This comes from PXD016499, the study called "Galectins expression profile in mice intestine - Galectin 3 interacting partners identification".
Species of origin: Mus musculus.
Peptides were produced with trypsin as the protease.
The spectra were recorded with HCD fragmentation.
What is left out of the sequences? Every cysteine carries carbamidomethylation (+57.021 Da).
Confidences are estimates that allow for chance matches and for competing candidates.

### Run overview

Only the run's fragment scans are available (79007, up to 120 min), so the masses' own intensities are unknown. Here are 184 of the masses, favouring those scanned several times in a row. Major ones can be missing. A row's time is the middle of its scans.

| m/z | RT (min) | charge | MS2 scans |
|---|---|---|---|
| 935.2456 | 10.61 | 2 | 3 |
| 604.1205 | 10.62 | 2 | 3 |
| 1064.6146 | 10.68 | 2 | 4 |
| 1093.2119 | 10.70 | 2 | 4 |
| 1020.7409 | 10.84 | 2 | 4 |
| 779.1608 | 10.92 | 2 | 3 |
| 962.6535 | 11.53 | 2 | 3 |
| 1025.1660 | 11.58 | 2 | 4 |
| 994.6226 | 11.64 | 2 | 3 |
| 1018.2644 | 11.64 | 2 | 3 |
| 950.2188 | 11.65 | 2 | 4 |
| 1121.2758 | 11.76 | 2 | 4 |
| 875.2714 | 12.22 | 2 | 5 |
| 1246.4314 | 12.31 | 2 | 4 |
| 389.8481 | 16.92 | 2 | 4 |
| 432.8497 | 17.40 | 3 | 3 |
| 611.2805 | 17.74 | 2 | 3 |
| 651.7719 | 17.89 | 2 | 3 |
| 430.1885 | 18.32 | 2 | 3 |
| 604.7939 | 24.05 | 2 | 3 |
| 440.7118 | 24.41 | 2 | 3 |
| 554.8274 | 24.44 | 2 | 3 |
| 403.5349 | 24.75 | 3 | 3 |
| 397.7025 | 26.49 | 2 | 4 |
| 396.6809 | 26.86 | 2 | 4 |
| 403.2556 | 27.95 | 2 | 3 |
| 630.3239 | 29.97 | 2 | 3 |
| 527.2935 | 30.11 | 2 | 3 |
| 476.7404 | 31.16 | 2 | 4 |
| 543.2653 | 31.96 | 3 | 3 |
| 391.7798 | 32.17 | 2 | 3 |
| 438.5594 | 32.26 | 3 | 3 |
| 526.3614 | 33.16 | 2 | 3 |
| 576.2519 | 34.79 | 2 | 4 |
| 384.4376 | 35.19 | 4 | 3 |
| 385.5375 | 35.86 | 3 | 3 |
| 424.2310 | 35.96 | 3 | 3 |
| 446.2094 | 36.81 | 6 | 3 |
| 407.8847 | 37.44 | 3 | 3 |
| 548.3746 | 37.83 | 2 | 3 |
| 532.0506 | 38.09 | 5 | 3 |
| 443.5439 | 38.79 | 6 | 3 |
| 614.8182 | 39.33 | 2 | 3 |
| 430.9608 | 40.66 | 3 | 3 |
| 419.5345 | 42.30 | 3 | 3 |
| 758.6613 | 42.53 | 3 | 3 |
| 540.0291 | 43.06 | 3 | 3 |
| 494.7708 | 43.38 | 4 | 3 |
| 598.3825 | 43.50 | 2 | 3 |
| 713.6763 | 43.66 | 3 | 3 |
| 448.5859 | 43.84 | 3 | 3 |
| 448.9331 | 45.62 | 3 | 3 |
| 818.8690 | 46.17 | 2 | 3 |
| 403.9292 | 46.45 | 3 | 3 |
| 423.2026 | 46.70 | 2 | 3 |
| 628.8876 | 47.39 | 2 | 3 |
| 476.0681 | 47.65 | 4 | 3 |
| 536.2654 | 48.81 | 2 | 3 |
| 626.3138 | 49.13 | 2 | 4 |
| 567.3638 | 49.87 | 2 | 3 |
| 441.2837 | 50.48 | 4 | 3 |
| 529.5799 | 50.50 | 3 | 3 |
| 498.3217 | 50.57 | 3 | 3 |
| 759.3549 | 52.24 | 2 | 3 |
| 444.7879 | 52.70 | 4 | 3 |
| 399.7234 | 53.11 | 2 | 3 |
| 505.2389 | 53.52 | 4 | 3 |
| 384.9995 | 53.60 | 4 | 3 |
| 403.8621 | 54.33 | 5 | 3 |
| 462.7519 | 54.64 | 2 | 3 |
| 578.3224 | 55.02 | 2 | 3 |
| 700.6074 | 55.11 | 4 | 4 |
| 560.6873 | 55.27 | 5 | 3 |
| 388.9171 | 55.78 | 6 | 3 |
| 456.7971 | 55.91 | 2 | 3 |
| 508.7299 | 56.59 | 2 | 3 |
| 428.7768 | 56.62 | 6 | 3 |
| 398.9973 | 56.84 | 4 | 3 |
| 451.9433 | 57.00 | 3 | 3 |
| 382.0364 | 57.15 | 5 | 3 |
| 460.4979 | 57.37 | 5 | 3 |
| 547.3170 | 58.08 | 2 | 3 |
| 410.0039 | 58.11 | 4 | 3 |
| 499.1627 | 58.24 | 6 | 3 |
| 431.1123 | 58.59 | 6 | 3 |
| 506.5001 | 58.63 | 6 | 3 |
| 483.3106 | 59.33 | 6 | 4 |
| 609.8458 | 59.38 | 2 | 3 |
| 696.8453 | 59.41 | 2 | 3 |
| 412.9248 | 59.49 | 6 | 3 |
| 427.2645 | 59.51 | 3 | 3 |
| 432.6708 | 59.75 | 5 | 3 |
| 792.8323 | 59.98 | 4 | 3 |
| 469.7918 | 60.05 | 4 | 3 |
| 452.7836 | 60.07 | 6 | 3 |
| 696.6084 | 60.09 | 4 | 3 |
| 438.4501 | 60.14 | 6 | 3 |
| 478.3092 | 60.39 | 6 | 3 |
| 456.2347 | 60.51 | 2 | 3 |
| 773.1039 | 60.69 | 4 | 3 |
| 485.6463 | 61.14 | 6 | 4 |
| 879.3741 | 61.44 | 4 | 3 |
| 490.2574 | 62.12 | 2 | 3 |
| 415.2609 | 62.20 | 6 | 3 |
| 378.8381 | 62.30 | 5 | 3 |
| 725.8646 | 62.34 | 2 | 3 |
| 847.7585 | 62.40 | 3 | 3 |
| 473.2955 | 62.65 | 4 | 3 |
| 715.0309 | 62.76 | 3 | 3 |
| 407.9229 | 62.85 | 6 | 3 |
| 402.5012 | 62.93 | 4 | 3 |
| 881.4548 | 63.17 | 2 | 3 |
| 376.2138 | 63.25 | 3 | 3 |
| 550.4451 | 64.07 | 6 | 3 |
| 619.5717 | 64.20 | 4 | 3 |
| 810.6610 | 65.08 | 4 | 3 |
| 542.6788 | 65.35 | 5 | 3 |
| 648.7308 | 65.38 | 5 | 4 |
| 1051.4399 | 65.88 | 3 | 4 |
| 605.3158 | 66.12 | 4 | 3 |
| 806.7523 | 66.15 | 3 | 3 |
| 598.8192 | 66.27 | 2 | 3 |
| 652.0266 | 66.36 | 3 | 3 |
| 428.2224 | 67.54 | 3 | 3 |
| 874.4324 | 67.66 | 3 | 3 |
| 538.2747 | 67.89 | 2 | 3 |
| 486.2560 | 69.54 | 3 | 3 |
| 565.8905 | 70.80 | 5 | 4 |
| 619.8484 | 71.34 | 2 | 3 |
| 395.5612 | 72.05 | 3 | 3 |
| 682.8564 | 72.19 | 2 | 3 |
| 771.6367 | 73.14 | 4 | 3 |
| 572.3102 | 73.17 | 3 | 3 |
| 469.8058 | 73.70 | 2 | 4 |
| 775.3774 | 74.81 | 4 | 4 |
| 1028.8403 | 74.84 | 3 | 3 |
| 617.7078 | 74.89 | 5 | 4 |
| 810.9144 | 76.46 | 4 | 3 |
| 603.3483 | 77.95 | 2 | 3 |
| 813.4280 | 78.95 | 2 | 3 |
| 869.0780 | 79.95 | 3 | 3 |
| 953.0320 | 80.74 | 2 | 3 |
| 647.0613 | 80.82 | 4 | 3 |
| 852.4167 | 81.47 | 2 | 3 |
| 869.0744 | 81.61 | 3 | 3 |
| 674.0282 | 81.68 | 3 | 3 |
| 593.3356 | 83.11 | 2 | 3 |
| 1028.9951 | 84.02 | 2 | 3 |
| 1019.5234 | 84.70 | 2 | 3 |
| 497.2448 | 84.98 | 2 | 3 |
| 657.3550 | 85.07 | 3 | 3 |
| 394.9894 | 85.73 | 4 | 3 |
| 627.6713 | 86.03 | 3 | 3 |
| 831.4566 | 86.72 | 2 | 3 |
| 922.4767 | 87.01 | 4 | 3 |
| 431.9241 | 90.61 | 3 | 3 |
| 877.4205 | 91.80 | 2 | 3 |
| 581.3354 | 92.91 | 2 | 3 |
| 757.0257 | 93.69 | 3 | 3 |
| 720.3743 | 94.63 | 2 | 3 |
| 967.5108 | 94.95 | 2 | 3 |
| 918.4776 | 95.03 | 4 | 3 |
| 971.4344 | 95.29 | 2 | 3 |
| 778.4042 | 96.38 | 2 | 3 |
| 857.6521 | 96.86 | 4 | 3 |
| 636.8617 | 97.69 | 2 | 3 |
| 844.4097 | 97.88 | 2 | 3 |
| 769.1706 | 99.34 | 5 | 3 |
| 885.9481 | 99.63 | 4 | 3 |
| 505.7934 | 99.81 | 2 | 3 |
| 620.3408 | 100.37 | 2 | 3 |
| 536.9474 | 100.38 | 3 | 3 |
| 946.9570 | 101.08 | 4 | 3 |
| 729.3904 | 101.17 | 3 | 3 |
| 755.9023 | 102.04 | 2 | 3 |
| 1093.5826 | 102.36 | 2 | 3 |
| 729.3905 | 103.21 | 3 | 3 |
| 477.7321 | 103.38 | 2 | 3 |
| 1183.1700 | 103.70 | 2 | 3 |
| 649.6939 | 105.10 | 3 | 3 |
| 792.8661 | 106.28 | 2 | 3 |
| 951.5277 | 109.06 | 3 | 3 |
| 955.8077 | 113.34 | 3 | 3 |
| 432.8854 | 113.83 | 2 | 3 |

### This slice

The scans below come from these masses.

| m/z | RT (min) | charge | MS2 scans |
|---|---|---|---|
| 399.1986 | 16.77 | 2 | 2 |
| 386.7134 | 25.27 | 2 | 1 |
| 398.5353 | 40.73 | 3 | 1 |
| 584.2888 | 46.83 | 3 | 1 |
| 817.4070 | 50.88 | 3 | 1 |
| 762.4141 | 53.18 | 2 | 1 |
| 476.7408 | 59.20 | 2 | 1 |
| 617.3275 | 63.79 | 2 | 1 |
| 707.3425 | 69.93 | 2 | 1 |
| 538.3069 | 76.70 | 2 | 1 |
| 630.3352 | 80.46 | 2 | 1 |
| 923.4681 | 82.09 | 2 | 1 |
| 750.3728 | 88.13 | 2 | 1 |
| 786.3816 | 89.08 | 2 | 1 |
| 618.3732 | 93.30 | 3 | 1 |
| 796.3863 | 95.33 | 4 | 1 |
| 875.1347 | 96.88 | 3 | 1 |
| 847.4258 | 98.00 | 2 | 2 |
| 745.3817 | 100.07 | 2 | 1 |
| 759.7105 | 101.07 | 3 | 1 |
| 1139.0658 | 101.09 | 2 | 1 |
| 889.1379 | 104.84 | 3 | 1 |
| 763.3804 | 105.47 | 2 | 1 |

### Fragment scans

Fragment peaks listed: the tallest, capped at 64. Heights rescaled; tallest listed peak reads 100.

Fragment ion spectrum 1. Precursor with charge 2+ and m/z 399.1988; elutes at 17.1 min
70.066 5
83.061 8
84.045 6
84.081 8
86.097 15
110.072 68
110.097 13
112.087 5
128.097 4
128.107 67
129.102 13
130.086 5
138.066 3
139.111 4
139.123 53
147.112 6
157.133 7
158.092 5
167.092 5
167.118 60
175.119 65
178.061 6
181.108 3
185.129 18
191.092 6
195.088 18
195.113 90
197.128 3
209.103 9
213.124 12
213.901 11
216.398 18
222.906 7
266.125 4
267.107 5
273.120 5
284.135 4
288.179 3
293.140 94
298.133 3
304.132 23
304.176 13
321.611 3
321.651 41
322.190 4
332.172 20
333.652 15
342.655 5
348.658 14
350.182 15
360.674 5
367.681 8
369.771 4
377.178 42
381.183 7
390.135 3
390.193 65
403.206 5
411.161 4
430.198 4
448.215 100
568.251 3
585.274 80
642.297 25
Shortlist:
* [Acetyl]-LGHASDR (strong)
Peak annotations: 448.22 y4 | 293.14 y5^2 | 195.11 b2-H2O | 585.27 y5 | 110.07 immonium H | 128.11 a1 | 175.12 y1 | 390.19 parent-H2O^2 | 377.18 y3 | 321.65 y6^2 | 642.30 y6 | 332.17 b3-H2O | 185.13 a2 | 195.09 internal GH | 350.18 b3 | 86.10 immonium L/I | 213.12 b2 | 209.10 internal HA | 112.09 immonium R-NH3 | 167.09 internal GH-CO | 273.12 y2-NH3 | 403.21 b4-H2O | 158.09 y1-NH3 | 266.13 internal GHA | 322.19 a3 | 411.16 internal HASD | 284.14 y5-H2O^2 | 181.11 internal HA-CO | 568.25 y5-NH3

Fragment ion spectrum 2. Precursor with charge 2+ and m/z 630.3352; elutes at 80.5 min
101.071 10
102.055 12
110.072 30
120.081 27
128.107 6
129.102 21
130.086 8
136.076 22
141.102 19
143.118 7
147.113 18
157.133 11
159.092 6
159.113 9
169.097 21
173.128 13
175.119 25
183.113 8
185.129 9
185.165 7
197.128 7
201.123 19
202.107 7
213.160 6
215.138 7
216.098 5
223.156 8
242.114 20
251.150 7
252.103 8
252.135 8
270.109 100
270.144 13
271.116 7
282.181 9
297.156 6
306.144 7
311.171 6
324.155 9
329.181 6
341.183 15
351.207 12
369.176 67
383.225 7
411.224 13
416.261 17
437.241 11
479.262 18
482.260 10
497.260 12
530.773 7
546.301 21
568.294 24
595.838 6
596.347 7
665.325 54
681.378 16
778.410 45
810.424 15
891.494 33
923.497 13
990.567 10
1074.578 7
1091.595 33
Shortlist:
* [Delta:H(2)C(2)]-ENVLIGEGAGFK (strong)
Peak annotations: 270.11 b2 | 369.18 b3 | 665.33 y7 | 778.41 y8 | 891.49 y9 | 120.08 immonium F | 129.10 y1-H2O | 242.11 a2 | 147.11 y1 | 479.26 y5 | 341.18 a3 | 351.21 y3 | 102.06 immonium E | 437.24 y9-H2O^2 | 482.26 b4 | 990.57 y10 | 130.09 y1-NH3 | 185.17 internal VL-CO | 213.16 internal VL

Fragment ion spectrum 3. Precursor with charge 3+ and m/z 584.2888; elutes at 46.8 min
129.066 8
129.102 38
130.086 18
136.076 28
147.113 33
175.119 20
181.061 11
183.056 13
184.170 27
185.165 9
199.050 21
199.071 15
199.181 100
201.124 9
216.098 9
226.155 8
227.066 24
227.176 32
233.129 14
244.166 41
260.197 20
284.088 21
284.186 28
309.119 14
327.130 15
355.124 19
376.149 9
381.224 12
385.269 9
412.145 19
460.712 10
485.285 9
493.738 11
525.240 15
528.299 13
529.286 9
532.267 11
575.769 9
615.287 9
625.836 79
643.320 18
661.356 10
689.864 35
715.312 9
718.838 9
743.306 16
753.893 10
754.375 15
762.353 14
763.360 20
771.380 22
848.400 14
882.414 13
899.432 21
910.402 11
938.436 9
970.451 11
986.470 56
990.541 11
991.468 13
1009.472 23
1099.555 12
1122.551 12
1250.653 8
Shortlist:
* EDGAGAPYDKDSTAIIK (strong)
Peak annotations: 625.84 y11^2 | 129.10 y1-H2O | 689.86 y13^2 | 147.11 y1 | 136.08 immonium Y | 227.07 b2-H2O | 284.09 b3-H2O | 260.20 y2 | 355.12 b4-H2O | 412.15 b5-H2O | 130.09 y1-NH3 | 743.31 b8-H2O | 990.54 y9 | 661.36 y12^2 | 753.89 y15^2 | 376.15 internal PYD | 1250.65 y11

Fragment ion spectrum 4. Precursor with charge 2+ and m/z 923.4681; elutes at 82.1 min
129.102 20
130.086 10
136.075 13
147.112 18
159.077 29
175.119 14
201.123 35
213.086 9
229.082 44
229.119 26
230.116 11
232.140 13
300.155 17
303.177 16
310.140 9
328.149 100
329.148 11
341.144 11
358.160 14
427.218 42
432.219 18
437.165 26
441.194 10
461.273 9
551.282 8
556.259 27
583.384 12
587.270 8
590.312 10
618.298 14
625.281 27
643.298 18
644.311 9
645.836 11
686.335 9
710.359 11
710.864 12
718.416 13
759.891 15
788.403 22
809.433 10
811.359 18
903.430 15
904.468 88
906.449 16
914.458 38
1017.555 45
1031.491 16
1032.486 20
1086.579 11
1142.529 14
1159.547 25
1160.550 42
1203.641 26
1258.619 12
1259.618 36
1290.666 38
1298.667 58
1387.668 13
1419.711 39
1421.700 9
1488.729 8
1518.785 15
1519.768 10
Shortlist:
* [Acetyl]-ADVVESWIGEKENSLK (strong)
Peak annotations: 328.15 b3 | 904.47 y8 | 1017.56 y9 | 229.08 b2 | 427.22 b4 | 1419.71 y12 | 914.46 parent-H2O^2 | 1290.67 y11 | 201.12 internal SL | 625.28 b6-H2O | 556.26 b5 | 229.12 internal VE | 1203.64 y10 | 129.10 y1-H2O | 147.11 y1 | 643.30 b6 | 811.36 b7-H2O | 300.16 a3 | 1518.79 y13 | 759.89 y13^2 | 718.42 y6 | 710.86 y12^2 M+1 | 645.84 y11^2 | 710.36 y12^2 | 809.43 y14^2 | 130.09 y1-NH3 | 590.31 y5 | 310.14 b3-H2O | 461.27 y4

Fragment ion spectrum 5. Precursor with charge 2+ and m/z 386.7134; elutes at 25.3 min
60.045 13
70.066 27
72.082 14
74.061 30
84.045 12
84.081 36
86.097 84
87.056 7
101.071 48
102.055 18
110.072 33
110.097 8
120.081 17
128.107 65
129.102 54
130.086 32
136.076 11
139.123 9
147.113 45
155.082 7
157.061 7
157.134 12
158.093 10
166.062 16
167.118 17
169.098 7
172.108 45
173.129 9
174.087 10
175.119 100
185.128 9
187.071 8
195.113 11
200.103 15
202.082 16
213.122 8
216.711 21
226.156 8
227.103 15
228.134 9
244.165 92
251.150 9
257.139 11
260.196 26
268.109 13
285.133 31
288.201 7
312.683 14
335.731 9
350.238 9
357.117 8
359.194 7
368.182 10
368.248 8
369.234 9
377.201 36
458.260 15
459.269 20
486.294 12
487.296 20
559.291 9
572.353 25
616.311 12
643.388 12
Shortlist:
* NSIVDPK (very strong)
Peak annotations: 244.17 y2 | 86.10 immonium L/I | 129.10 y1-H2O | 147.11 y1 | 84.08 immonium K-NH3 | 130.09 y1-NH3 | 70.07 immonium P | 202.08 b2 | 458.26 y4 | 72.08 immonium V | 60.05 immonium S | 174.09 a2 | 226.16 y2-H2O | 87.06 a1 | 359.19 y3

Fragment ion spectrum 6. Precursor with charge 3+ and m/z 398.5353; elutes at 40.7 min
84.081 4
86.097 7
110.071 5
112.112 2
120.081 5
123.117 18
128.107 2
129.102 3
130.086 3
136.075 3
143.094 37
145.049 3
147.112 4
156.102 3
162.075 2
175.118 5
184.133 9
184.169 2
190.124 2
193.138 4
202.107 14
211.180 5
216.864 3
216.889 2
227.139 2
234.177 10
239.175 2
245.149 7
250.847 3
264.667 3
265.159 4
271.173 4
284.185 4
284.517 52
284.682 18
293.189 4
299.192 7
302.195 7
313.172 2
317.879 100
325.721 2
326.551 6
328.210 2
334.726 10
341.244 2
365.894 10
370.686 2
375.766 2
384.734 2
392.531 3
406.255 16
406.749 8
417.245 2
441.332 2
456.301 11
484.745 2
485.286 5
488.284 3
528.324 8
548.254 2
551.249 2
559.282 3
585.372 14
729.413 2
Shortlist:
* QPDLDHALER (strong)
Peak annotations: 86.10 immonium L/I | 175.12 y1 | 110.07 immonium H | 488.28 y4 | 392.53 parent-H2O^3 | 417.25 y3 | 551.25 b5-H2O | 484.75 y8^2 | 370.69 y6^2 | 313.17 y5^2

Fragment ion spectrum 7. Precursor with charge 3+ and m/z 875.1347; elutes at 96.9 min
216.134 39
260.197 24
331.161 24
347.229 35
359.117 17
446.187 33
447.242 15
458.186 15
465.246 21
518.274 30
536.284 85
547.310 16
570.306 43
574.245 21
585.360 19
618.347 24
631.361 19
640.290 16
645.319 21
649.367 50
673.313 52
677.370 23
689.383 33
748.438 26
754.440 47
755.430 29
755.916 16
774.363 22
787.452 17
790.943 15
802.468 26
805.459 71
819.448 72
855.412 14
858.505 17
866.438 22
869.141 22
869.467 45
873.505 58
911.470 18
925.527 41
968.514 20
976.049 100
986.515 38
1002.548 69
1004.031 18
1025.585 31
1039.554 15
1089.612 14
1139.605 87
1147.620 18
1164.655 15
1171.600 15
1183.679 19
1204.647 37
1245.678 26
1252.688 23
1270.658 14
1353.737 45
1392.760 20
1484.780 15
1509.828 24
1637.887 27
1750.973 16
Shortlist:
* SKDDQVTVIGAGVTLHEALAAAESLK (very strong)
Peak annotations: 976.05 y20^2 | 1139.61 y11 | 819.45 y17^2 | 1002.55 y10 | 873.51 y9 | 673.31 b6 | 869.47 parent-NH3^3 | 1353.74 y13 | 570.31 y11^2 | 925.53 y19^2 | 216.13 b2 | 986.52 b9 | 1204.65 y24^2 | 347.23 y3 | 689.38 y7 | 446.19 b4 | 1025.59 y21^2 | 1637.89 y17 | 802.47 y8 | 331.16 b3 | 260.20 y2 | 618.35 y6 | 1509.83 y15 | 1252.69 y12 | 677.37 y13^2 | 774.36 b7 | 869.14 parent-H2O^3 | 574.25 b5 | 645.32 a6 | 968.51 b9-H2O | 911.47 b18^2 | 359.12 internal DDQ | 547.31 y5 | 1750.97 y18 | 458.19 internal DDQV | 1171.60 b12 | 790.94 y16^2 | 1089.61 y22^2 | 1270.66 b13 | 855.41 b8-H2O

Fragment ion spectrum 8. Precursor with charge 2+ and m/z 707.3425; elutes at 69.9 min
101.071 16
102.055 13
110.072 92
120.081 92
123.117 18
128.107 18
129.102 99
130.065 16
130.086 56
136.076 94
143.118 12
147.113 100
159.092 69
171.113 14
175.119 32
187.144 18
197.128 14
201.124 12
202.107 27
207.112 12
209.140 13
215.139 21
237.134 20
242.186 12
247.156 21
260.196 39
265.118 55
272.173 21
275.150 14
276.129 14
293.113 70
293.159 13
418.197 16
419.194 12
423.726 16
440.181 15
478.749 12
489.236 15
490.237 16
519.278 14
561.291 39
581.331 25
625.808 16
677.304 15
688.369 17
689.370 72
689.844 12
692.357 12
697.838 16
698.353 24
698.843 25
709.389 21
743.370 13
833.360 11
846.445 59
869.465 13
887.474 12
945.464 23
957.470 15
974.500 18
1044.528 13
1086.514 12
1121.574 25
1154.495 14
Shortlist:
* YEFQHQSSFLK (very strong)
Peak annotations: 147.11 y1 | 129.10 y1-H2O | 136.08 immonium Y | 120.08 immonium F | 110.07 immonium H | 293.11 b2 | 846.45 y7 | 130.09 y1-NH3 | 265.12 a2 | 260.20 y2 | 561.29 y9^2 | 581.33 y5 | 1121.57 y9 | 709.39 y6 | 974.50 y8 | 423.73 y7^2 | 625.81 y10^2 | 101.07 immonium Q | 957.47 y8-NH3 | 440.18 b3 | 1154.50 b9 | 102.06 immonium E | 242.19 y2-H2O | 478.75 y8-H2O^2 | 692.36 y6-NH3 | 833.36 b6

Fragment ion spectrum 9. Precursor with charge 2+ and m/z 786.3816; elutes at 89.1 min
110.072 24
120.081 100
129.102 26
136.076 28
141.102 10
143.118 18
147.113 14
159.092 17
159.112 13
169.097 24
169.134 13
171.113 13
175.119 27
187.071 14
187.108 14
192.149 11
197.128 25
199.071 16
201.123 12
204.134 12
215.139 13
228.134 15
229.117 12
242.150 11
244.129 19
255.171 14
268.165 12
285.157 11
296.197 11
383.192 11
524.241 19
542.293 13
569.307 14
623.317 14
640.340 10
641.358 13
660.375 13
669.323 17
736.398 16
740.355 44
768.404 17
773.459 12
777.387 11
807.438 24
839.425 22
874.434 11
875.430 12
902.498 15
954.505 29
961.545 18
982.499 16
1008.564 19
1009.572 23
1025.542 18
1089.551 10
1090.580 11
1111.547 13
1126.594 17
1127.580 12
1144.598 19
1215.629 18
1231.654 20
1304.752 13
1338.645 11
Shortlist:
* LDGCTAFALVYEGR (very strong)
Peak annotations: 120.08 immonium F | 954.51 y8 | 136.08 immonium Y | 175.12 y1 | 807.44 y7 | 524.24 y4 | 1025.54 y9 | 1126.59 y10 | 736.40 y6 | 623.32 y5 | 201.12 a2 | 229.12 b2 | 777.39 parent-H2O^2

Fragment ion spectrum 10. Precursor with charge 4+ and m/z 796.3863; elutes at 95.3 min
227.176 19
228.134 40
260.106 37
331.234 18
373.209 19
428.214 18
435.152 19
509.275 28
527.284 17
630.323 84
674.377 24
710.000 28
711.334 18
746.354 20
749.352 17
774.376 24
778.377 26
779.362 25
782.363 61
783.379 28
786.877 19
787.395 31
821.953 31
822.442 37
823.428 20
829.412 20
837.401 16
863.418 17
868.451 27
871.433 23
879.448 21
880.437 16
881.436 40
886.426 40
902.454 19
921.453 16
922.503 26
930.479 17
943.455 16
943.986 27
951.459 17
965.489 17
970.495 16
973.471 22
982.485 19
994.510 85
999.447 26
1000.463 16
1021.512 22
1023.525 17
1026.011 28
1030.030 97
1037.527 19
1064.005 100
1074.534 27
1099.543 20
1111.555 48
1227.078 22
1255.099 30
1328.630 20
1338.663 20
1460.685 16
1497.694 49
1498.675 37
Shortlist:
* EALNVFGDDYATEDGTGVRDYIHVVDLAK (strong)
Peak annotations: 1030.03 y19^2 | 994.51 y18^2 | 1111.56 y20^2 | 821.95 y15^2 | 1255.10 y23^2 | 509.28 b5-H2O | 943.99 y17^2 | 1021.51 y19-NH3^2 | 1328.63 y24^2 | 435.15 internal FGDD | 428.21 b4 | 331.23 y3 | 527.28 b5

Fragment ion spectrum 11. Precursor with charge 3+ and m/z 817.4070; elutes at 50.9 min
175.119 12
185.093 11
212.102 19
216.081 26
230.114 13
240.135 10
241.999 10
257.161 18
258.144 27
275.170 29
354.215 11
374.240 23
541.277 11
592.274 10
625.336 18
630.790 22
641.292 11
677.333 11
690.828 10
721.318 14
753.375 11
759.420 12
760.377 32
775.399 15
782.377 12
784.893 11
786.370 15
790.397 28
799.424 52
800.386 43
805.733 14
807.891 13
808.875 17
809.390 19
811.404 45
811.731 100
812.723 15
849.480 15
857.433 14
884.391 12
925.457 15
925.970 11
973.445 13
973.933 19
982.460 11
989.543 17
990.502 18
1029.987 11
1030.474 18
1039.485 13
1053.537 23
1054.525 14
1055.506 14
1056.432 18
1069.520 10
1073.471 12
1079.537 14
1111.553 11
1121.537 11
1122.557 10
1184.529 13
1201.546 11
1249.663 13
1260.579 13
Shortlist:
* QTLEEHYGDKPVGM[Oxidation]GGTFIVQK (very strong)
Peak annotations: 811.73 parent-NH3^3 | 811.40 parent-H2O^3 | 275.17 y2 | 258.14 y2-NH3 | 374.24 y3 | 1053.54 y10 | 973.93 b18-NH3^2 | 212.10 b2-H2O | 1030.47 b19-NH3^2 | 625.34 y12^2 | 1056.43 b9-NH3 | 257.16 y2-H2O | 989.54 y10-CH4SO | 849.48 y8 | 925.46 y17^2 | 775.40 y15^2 | 1079.54 b20-H2O^2 | 721.32 b6-NH3 | 1054.53 y19^2 | 973.45 b18-H2O^2 | 1184.53 b10-NH3 | 230.11 b2 | 1249.66 y12 | 1073.47 b9 | 884.39 b7-NH3 | 1201.55 b10 | 982.46 b18^2 | 641.29 b11-NH3^2 | 1029.99 b19-H2O^2 | 592.27 b10-H2O^2 | 690.83 b12-NH3^2

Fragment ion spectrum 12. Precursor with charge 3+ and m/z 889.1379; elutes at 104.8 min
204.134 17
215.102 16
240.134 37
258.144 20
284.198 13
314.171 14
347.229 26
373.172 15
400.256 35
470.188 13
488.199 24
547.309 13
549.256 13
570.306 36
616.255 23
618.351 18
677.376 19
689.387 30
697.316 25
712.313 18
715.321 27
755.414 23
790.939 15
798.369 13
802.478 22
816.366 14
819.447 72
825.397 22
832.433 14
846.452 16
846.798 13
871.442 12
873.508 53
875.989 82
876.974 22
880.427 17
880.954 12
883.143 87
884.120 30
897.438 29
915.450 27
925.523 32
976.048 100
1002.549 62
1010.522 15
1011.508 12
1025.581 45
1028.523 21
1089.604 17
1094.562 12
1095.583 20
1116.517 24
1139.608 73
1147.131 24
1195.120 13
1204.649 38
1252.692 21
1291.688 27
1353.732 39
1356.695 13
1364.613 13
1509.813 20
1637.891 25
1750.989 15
Compared with scan 7, the neutral mass is about 42.01 Da heavier. The peaks in common include that scan's y17, y17^2, y18, y19^2, y20^2, y21^2, y22^2 and y24^2. Moved by the same mass: that scan's b2 to 258.14, b3 to 373.17, b4 to 488.20, b5 to 616.26, b6 to 715.32.
Shortlist:
* [Acetyl]-SKDDQVTVIGAGVTLHEALAAAESLK (strong)
* SK[Acetyl]DDQVTVIGAGVTLHEALAAAESLK (very weak)
The site of the modification is ambiguous.
Peak annotations (best match): 976.05 y20^2 | 883.14 parent-H2O^3 | 875.99 y18^2 | 1139.61 y11 | 819.45 y17^2 | 1002.55 y10 | 873.51 y9 | 1025.58 y21^2 | 1353.73 y13 | 1204.65 y24^2 | 240.13 b2-H2O | 570.31 y11^2 | 925.52 y19^2 | 689.39 y7 | 897.44 b8-H2O | 915.45 b8 | 715.32 b6 | 347.23 y3 | 697.32 b6-H2O | 1637.89 y17 | 1147.13 y23^2 | 488.20 b4 | 755.41 y15^2 | 616.26 b5 | 802.48 y8 | 1028.52 b9 | 1252.69 y12 | 1095.58 b22^2 | 1509.81 y15 | 258.14 b2 | 677.38 y13^2 | 618.35 y6 | 1089.60 y22^2 | 373.17 b3 | 1010.52 b9-H2O | 1750.99 y18 | 790.94 y16^2 | 832.43 b16^2 | 816.37 b7 | 314.17 internal EAL | 470.19 b4-H2O | 547.31 y5 | 798.37 b7-H2O | 1195.12 b24-NH3^2 | 1011.51 b9-NH3

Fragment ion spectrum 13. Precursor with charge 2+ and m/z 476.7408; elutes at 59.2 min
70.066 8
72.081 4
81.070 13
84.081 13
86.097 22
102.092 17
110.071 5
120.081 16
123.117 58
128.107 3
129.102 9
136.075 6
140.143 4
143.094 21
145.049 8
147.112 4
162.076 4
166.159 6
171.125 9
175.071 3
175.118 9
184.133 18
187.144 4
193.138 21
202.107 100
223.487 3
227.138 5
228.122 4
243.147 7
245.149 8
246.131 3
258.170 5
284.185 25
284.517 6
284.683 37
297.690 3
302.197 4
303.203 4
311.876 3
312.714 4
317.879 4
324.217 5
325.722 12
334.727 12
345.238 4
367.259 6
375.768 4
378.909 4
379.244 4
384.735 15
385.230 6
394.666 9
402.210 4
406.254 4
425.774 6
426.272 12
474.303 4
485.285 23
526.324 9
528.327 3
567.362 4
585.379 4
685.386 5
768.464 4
Shortlist:
* DSFESVIR (strong)
Peak annotations: 86.10 immonium L/I | 120.08 immonium F | 175.12 y1 | 72.08 immonium V | 474.30 y4 | 175.07 a2

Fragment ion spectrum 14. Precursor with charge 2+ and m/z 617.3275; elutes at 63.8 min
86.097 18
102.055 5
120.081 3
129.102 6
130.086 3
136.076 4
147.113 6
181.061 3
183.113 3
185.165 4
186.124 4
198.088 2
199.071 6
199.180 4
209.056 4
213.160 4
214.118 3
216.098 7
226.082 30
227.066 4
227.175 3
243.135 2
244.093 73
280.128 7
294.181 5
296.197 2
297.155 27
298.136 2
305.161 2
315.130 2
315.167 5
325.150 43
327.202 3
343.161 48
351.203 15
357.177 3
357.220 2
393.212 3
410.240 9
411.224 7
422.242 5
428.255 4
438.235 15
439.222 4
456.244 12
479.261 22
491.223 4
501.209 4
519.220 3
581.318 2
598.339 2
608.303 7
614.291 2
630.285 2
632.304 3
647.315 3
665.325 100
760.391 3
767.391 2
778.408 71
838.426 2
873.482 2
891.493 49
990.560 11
Relative to scan 2, this peptide measures about 26.02 Da lighter. Shared peaks include that scan's y1, y3, y5, y7, y8, y9 and y10. Moved by the same mass: scan 2's b2 to 244.09, b3 to 343.16, b4 to 456.24.
Shortlist:
* ENVLIGEGAGFK (very strong)
Peak annotations: 665.33 y7 | 244.09 b2 | 778.41 y8 | 891.49 y9 | 343.16 b3 | 325.15 b3-H2O | 226.08 b2-H2O | 479.26 y5 | 86.10 immonium L/I | 438.24 b4-H2O | 351.20 y3 | 456.24 b4 | 990.56 y10 | 608.30 y6 | 216.10 a2 | 147.11 y1 | 129.10 y1-H2O | 315.17 a3 | 294.18 y2 | 102.06 a1 | 422.24 y4 | 439.22 b4-NH3 | 185.17 internal VL-CO | 213.16 internal VL | 199.18 internal LI-CO | 227.07 b2-NH3 | 186.12 internal NV-CO | 120.08 immonium F | 214.12 internal NV | 327.20 internal NVL | 227.18 internal LI | 647.32 y7-H2O | 357.18 internal IGEG | 760.39 y8-H2O | 130.09 y1-NH3 | 873.48 y9-H2O | 315.13 internal GEGA

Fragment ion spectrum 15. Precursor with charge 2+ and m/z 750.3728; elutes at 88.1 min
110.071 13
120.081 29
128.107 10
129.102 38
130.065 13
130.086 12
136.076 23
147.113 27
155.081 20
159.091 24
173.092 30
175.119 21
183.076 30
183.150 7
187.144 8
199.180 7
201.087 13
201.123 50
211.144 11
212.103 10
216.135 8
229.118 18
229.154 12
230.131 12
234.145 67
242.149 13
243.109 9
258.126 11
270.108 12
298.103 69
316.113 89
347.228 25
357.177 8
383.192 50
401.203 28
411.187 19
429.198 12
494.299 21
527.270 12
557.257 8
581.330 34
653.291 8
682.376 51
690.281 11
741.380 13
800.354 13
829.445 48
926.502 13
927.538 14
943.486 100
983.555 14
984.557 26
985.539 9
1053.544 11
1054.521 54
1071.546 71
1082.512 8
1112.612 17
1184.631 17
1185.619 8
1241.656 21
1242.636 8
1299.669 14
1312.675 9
Shortlist:
* EADIQNFTSFISK (very strong)
Peak annotations: 943.49 y8 | 316.11 b3 | 1071.55 y9 | 298.10 b3-H2O | 234.15 y2 | 1054.52 y9-NH3 | 682.38 y6 | 201.12 internal IS | 829.45 y7 | 129.10 y1-H2O | 581.33 y5 | 173.09 a2 | 183.08 b2-H2O | 120.08 immonium F | 401.20 a4 | 147.11 y1 | 347.23 y3 | 494.30 y4 | 411.19 b4-H2O | 229.12 internal DI | 1184.63 y10 | 1299.67 y11 | 800.35 b7-H2O | 201.09 b2 | 242.15 internal IQ | 527.27 y9-H2O^2 | 429.20 b4 | 130.09 y1-NH3 | 1053.54 y9-H2O | 243.11 internal QN | 216.14 y2-H2O | 653.29 b6-H2O | 357.18 internal DIQ | 557.26 b5

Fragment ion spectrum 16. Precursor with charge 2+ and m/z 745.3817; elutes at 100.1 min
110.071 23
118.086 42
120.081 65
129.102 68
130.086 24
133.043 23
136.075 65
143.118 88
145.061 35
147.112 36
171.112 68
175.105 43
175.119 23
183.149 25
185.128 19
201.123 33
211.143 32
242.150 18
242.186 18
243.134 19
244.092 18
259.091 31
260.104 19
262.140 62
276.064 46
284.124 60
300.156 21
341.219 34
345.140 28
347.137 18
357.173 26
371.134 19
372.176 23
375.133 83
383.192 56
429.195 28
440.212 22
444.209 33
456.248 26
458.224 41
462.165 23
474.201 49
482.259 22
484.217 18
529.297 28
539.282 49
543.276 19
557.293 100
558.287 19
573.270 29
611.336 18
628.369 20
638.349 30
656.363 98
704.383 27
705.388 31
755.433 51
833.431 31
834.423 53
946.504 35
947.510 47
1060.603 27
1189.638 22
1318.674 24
Shortlist:
* VTDGALVVVDCVSGV (very strong)
Peak annotations: 557.29 b6 | 656.36 b7 | 375.13 internal VDC | 262.14 y3 | 755.43 b8 | 539.28 b6-H2O | 474.20 internal VVDC | 118.09 y1 | 341.22 internal GALV | 201.12 b2 | 444.21 b5 | 638.35 b7-H2O | 529.30 a6 | 345.14 internal TDGA | 462.17 internal DCVS | 133.04 immonium C(cam) | 628.37 a7 | 244.09 internal DGA | 347.14 internal CVS | 242.15 internal GAL

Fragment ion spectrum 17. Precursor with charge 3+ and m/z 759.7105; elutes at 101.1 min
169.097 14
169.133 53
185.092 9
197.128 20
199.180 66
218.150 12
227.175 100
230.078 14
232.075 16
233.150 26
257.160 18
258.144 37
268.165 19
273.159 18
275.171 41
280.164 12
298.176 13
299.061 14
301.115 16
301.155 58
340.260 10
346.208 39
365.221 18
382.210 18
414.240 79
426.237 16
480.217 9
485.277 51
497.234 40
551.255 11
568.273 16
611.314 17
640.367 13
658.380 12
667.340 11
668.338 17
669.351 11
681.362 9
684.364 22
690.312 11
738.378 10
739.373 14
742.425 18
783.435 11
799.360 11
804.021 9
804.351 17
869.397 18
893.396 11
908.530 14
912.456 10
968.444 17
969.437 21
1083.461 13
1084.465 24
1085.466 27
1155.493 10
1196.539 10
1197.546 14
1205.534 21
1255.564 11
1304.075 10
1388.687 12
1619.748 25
Shortlist:
* ACESFLLDNRNDLAPSLQTL (weak)
Peak annotations: 233.15 y2 | 1619.75 b14 | 232.08 b2 | 640.37 y6-H2O | 658.38 y6

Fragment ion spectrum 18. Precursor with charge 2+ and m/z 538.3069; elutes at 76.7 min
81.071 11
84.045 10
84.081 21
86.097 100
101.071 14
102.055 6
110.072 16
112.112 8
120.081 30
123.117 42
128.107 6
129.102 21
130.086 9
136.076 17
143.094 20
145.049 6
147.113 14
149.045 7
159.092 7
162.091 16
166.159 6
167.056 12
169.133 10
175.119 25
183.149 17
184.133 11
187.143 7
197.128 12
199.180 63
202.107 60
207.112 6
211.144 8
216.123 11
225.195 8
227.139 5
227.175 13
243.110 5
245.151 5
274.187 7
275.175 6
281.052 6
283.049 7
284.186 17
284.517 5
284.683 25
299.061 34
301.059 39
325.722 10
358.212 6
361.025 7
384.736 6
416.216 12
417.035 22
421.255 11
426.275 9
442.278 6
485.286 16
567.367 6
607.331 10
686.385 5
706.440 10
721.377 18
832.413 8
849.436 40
Shortlist:
* LIQNWFVR (very strong)
Peak annotations: 86.10 immonium L/I | 199.18 a2 | 849.44 y6 | 120.08 immonium F | 175.12 y1 | 721.38 y5 | 101.07 immonium Q | 227.18 b2 | 421.26 y3 | 607.33 y4 | 84.05 immonium Q-NH3 | 832.41 y6-NH3 | 274.19 y2 | 159.09 immonium W

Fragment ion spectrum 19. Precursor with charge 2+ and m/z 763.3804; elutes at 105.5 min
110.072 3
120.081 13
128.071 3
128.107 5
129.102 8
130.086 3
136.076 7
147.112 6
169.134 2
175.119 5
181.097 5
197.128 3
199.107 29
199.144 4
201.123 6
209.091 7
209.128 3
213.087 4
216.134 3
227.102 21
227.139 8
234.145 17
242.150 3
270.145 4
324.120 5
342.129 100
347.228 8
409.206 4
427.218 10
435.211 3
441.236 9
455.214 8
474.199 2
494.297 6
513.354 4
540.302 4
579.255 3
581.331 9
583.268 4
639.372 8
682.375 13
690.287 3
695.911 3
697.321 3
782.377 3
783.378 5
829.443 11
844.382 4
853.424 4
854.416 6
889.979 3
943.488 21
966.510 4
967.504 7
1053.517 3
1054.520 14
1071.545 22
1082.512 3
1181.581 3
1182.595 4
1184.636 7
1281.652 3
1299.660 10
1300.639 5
Relative to scan 15, the neutral mass is about 26.02 Da heavier. Recurring here: that scan's y4, y5, y6, y7, y8, y9, y10 and y11. Moved by the same mass: scan 15's b2 to 227.10, b3 to 342.13, b4 to 455.21, b5 to 583.27.
Shortlist:
* [Delta:H(2)C(2)]-EADIQNFTSFISK (strong)
Peak annotations: 342.13 b3 | 199.11 a2 | 1071.55 y9 | 943.49 y8 | 227.10 b2 | 234.15 y2 | 1054.52 y9-NH3 | 120.08 immonium F | 682.38 y6 | 829.44 y7 | 1299.66 y11 | 427.22 a4 | 581.33 y5 | 129.10 y1-H2O | 347.23 y3 | 455.21 b4 | 1184.64 y10 | 209.09 b2-H2O | 494.30 y4 | 147.11 y1 | 201.12 internal IS | 324.12 b3-H2O | 844.38 b7 | 583.27 b5 | 130.09 y1-NH3 | 216.13 y2-H2O | 128.07 a1 | 1281.65 y11-H2O | 242.15 internal IQ

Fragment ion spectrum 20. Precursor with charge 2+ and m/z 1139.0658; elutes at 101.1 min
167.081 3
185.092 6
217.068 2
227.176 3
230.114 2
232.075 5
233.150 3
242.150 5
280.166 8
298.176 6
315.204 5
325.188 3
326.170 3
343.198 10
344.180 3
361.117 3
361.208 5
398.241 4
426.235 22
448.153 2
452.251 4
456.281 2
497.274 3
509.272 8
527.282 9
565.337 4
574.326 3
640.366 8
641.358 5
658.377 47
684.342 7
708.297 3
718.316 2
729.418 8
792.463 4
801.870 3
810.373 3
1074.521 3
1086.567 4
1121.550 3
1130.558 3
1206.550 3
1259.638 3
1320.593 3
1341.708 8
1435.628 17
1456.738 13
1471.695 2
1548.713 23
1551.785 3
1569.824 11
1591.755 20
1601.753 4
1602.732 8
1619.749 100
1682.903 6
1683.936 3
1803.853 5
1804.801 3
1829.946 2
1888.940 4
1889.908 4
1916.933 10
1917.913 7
Shortlist:
* ACESFLLDNRNDLAPSLQTL (very strong)
Peak annotations: 1619.75 b14 | 658.38 y6 | 1548.71 b13 | 426.24 internal PSLQ | 1591.76 a14 | 1435.63 b12 | 1456.74 y13 | 1569.82 y14 | 1916.93 b17 | 343.20 y3-H2O | 527.28 internal PSLQT | 729.42 y7 | 640.37 y6-H2O | 1341.71 y12 | 1602.73 b14-NH3 | 280.17 internal PSL-H2O | 298.18 internal PSL | 1682.90 y15 | 185.09 internal PS | 242.15 internal LQ | 361.21 y3 | 641.36 y6-NH3 | 232.08 b2 | 1803.85 b16 | 1601.75 b14-H2O | 167.08 internal PS-H2O | 708.30 b6 | 1130.56 parent-NH3^2 | 344.18 y3-NH3 | 361.12 b3 | 1320.59 b11 | 227.18 internal LL | 1206.55 b10 | 810.37 b14^2 | 801.87 b14-NH3^2 | 233.15 y2 | 456.28 y4-H2O | 718.32 b12^2 | 448.15 b4 | 230.11 internal QT

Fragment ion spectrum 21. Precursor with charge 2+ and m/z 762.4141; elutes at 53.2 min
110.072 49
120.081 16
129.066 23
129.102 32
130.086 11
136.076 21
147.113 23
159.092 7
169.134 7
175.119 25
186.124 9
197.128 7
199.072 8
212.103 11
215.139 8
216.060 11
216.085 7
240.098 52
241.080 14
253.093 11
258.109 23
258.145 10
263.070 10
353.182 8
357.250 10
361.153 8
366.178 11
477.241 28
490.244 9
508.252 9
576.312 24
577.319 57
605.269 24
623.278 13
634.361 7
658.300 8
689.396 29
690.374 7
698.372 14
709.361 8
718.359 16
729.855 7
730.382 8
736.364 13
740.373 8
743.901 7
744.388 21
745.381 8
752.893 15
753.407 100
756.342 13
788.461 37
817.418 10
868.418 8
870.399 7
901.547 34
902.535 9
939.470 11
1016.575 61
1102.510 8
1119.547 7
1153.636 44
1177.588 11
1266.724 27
Shortlist:
* [Acetyl]-SQIHDIVLVGGSTR (strong)
Peak annotations: 753.41 parent-H2O^2 | 1016.58 y10 | 577.32 y11^2 | 240.10 b2-H2O | 110.07 immonium H | 1153.64 y11 | 788.46 y8 | 901.55 y9 | 689.40 y7 | 477.24 y5 | 1266.72 y12 | 175.12 y1 | 576.31 y6 | 605.27 b5-H2O | 258.11 b2 | 718.36 b6-H2O | 241.08 b2-NH3 | 623.28 b5 | 736.36 b6 | 366.18 internal IHD | 253.09 internal HD | 817.42 b7-H2O | 490.24 b4-H2O | 508.25 b4 | 353.18 b3-H2O

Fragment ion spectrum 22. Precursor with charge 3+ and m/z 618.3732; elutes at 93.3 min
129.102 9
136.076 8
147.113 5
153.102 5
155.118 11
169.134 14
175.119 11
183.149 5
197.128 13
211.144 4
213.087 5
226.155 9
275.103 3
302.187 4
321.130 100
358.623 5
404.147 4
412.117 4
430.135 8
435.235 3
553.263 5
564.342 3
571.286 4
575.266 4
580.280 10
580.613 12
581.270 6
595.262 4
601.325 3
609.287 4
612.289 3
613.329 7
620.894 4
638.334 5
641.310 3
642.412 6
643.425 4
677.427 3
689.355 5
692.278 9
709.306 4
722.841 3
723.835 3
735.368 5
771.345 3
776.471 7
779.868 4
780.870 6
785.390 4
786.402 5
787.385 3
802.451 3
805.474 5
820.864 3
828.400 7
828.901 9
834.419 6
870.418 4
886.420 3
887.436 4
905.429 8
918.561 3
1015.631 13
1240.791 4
Shortlist:
* [Delta:H(2)C(2)]-KFPDVPKPLQILYIR (weak)
Peak annotations: 1015.63 y8 | 175.12 y1 | 155.12 b1 | 136.08 immonium Y | 776.47 y13^2 | 613.33 b5 | 302.19 b2 | 1240.79 y10 | 620.89 y10^2 | 564.34 y4 | 677.43 y5 | 918.56 y7

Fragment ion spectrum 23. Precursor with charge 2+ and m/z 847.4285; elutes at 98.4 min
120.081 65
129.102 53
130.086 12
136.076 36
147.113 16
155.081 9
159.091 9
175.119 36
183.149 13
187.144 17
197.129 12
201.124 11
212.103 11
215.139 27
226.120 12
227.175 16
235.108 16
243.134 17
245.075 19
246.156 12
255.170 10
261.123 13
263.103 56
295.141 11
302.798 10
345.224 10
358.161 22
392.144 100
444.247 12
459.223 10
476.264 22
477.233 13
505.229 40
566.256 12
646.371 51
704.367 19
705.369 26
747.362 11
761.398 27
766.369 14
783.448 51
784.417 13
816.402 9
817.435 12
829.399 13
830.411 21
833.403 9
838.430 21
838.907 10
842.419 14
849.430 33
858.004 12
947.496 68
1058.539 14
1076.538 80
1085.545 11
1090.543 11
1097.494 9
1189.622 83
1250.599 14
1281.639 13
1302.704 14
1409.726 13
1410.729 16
Shortlist:
* FDEILEVSDGIMVAR (very strong)
Peak annotations: 392.14 b3 | 1189.62 y11 | 1076.54 y10 | 947.50 y9 | 120.08 immonium F | 263.10 b2 | 646.37 y6 | 505.23 b4 | 175.12 y1 | 215.14 internal EI-CO | 761.40 y7 | 358.16 internal DEI | 476.26 y4 | 830.41 y8-H2O | 838.43 parent-H2O^2 | 245.08 internal DE | 243.13 internal EI | 227.18 internal IL | 235.11 a2 | 1302.70 y12 | 1058.54 y10-H2O | 477.23 a4 | 246.16 y2 | 747.36 b6 | 345.22 y3 | 838.91 parent-NH3^2

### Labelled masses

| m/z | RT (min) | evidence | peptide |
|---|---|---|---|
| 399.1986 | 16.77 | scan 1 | [Acetyl]-LGHASDR |
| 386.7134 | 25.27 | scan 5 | NSIVDPK |
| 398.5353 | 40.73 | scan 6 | QPDLDHALER |
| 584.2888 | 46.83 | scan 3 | EDGAGAPYDKDSTAIIK |
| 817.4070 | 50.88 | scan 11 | QTLEEHYGDKPVGM[Oxidation]GGTFIVQK |
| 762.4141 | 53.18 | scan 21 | [Acetyl]-SQIHDIVLVGGSTR |
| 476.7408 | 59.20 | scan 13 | DSFESVIR |
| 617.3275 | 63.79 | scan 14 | ENVLIGEGAGFK |
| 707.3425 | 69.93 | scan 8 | YEFQHQSSFLK |
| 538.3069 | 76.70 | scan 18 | LIQNWFVR |
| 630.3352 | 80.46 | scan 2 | [Delta:H(2)C(2)]-ENVLIGEGAGFK |
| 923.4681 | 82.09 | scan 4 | [Acetyl]-ADVVESWIGEKENSLK |
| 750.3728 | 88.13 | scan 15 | EADIQNFTSFISK |
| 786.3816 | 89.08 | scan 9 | LDGCTAFALVYEGR |
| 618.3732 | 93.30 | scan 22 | [Delta:H(2)C(2)]-KFPDVPKPLQILYIR (only a guess) |
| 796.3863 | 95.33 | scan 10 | EALNVFGDDYATEDGTGVRDYIHVVDLAK |
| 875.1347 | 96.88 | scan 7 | SKDDQVTVIGAGVTLHEALAAAESLK |
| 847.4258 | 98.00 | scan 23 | FDEILEVSDGIMVAR |
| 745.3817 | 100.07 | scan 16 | VTDGALVVVDCVSGV |
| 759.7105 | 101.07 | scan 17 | ACESFLLDNRNDLAPSLQTL (uncertain) |
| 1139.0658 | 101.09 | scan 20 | ACESFLLDNRNDLAPSLQTL |
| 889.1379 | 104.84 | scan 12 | [Acetyl]-SKDDQVTVIGAGVTLHEALAAAESLK (site uncertain) |
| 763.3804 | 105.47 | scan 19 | [Delta:H(2)C(2)]-EADIQNFTSFISK |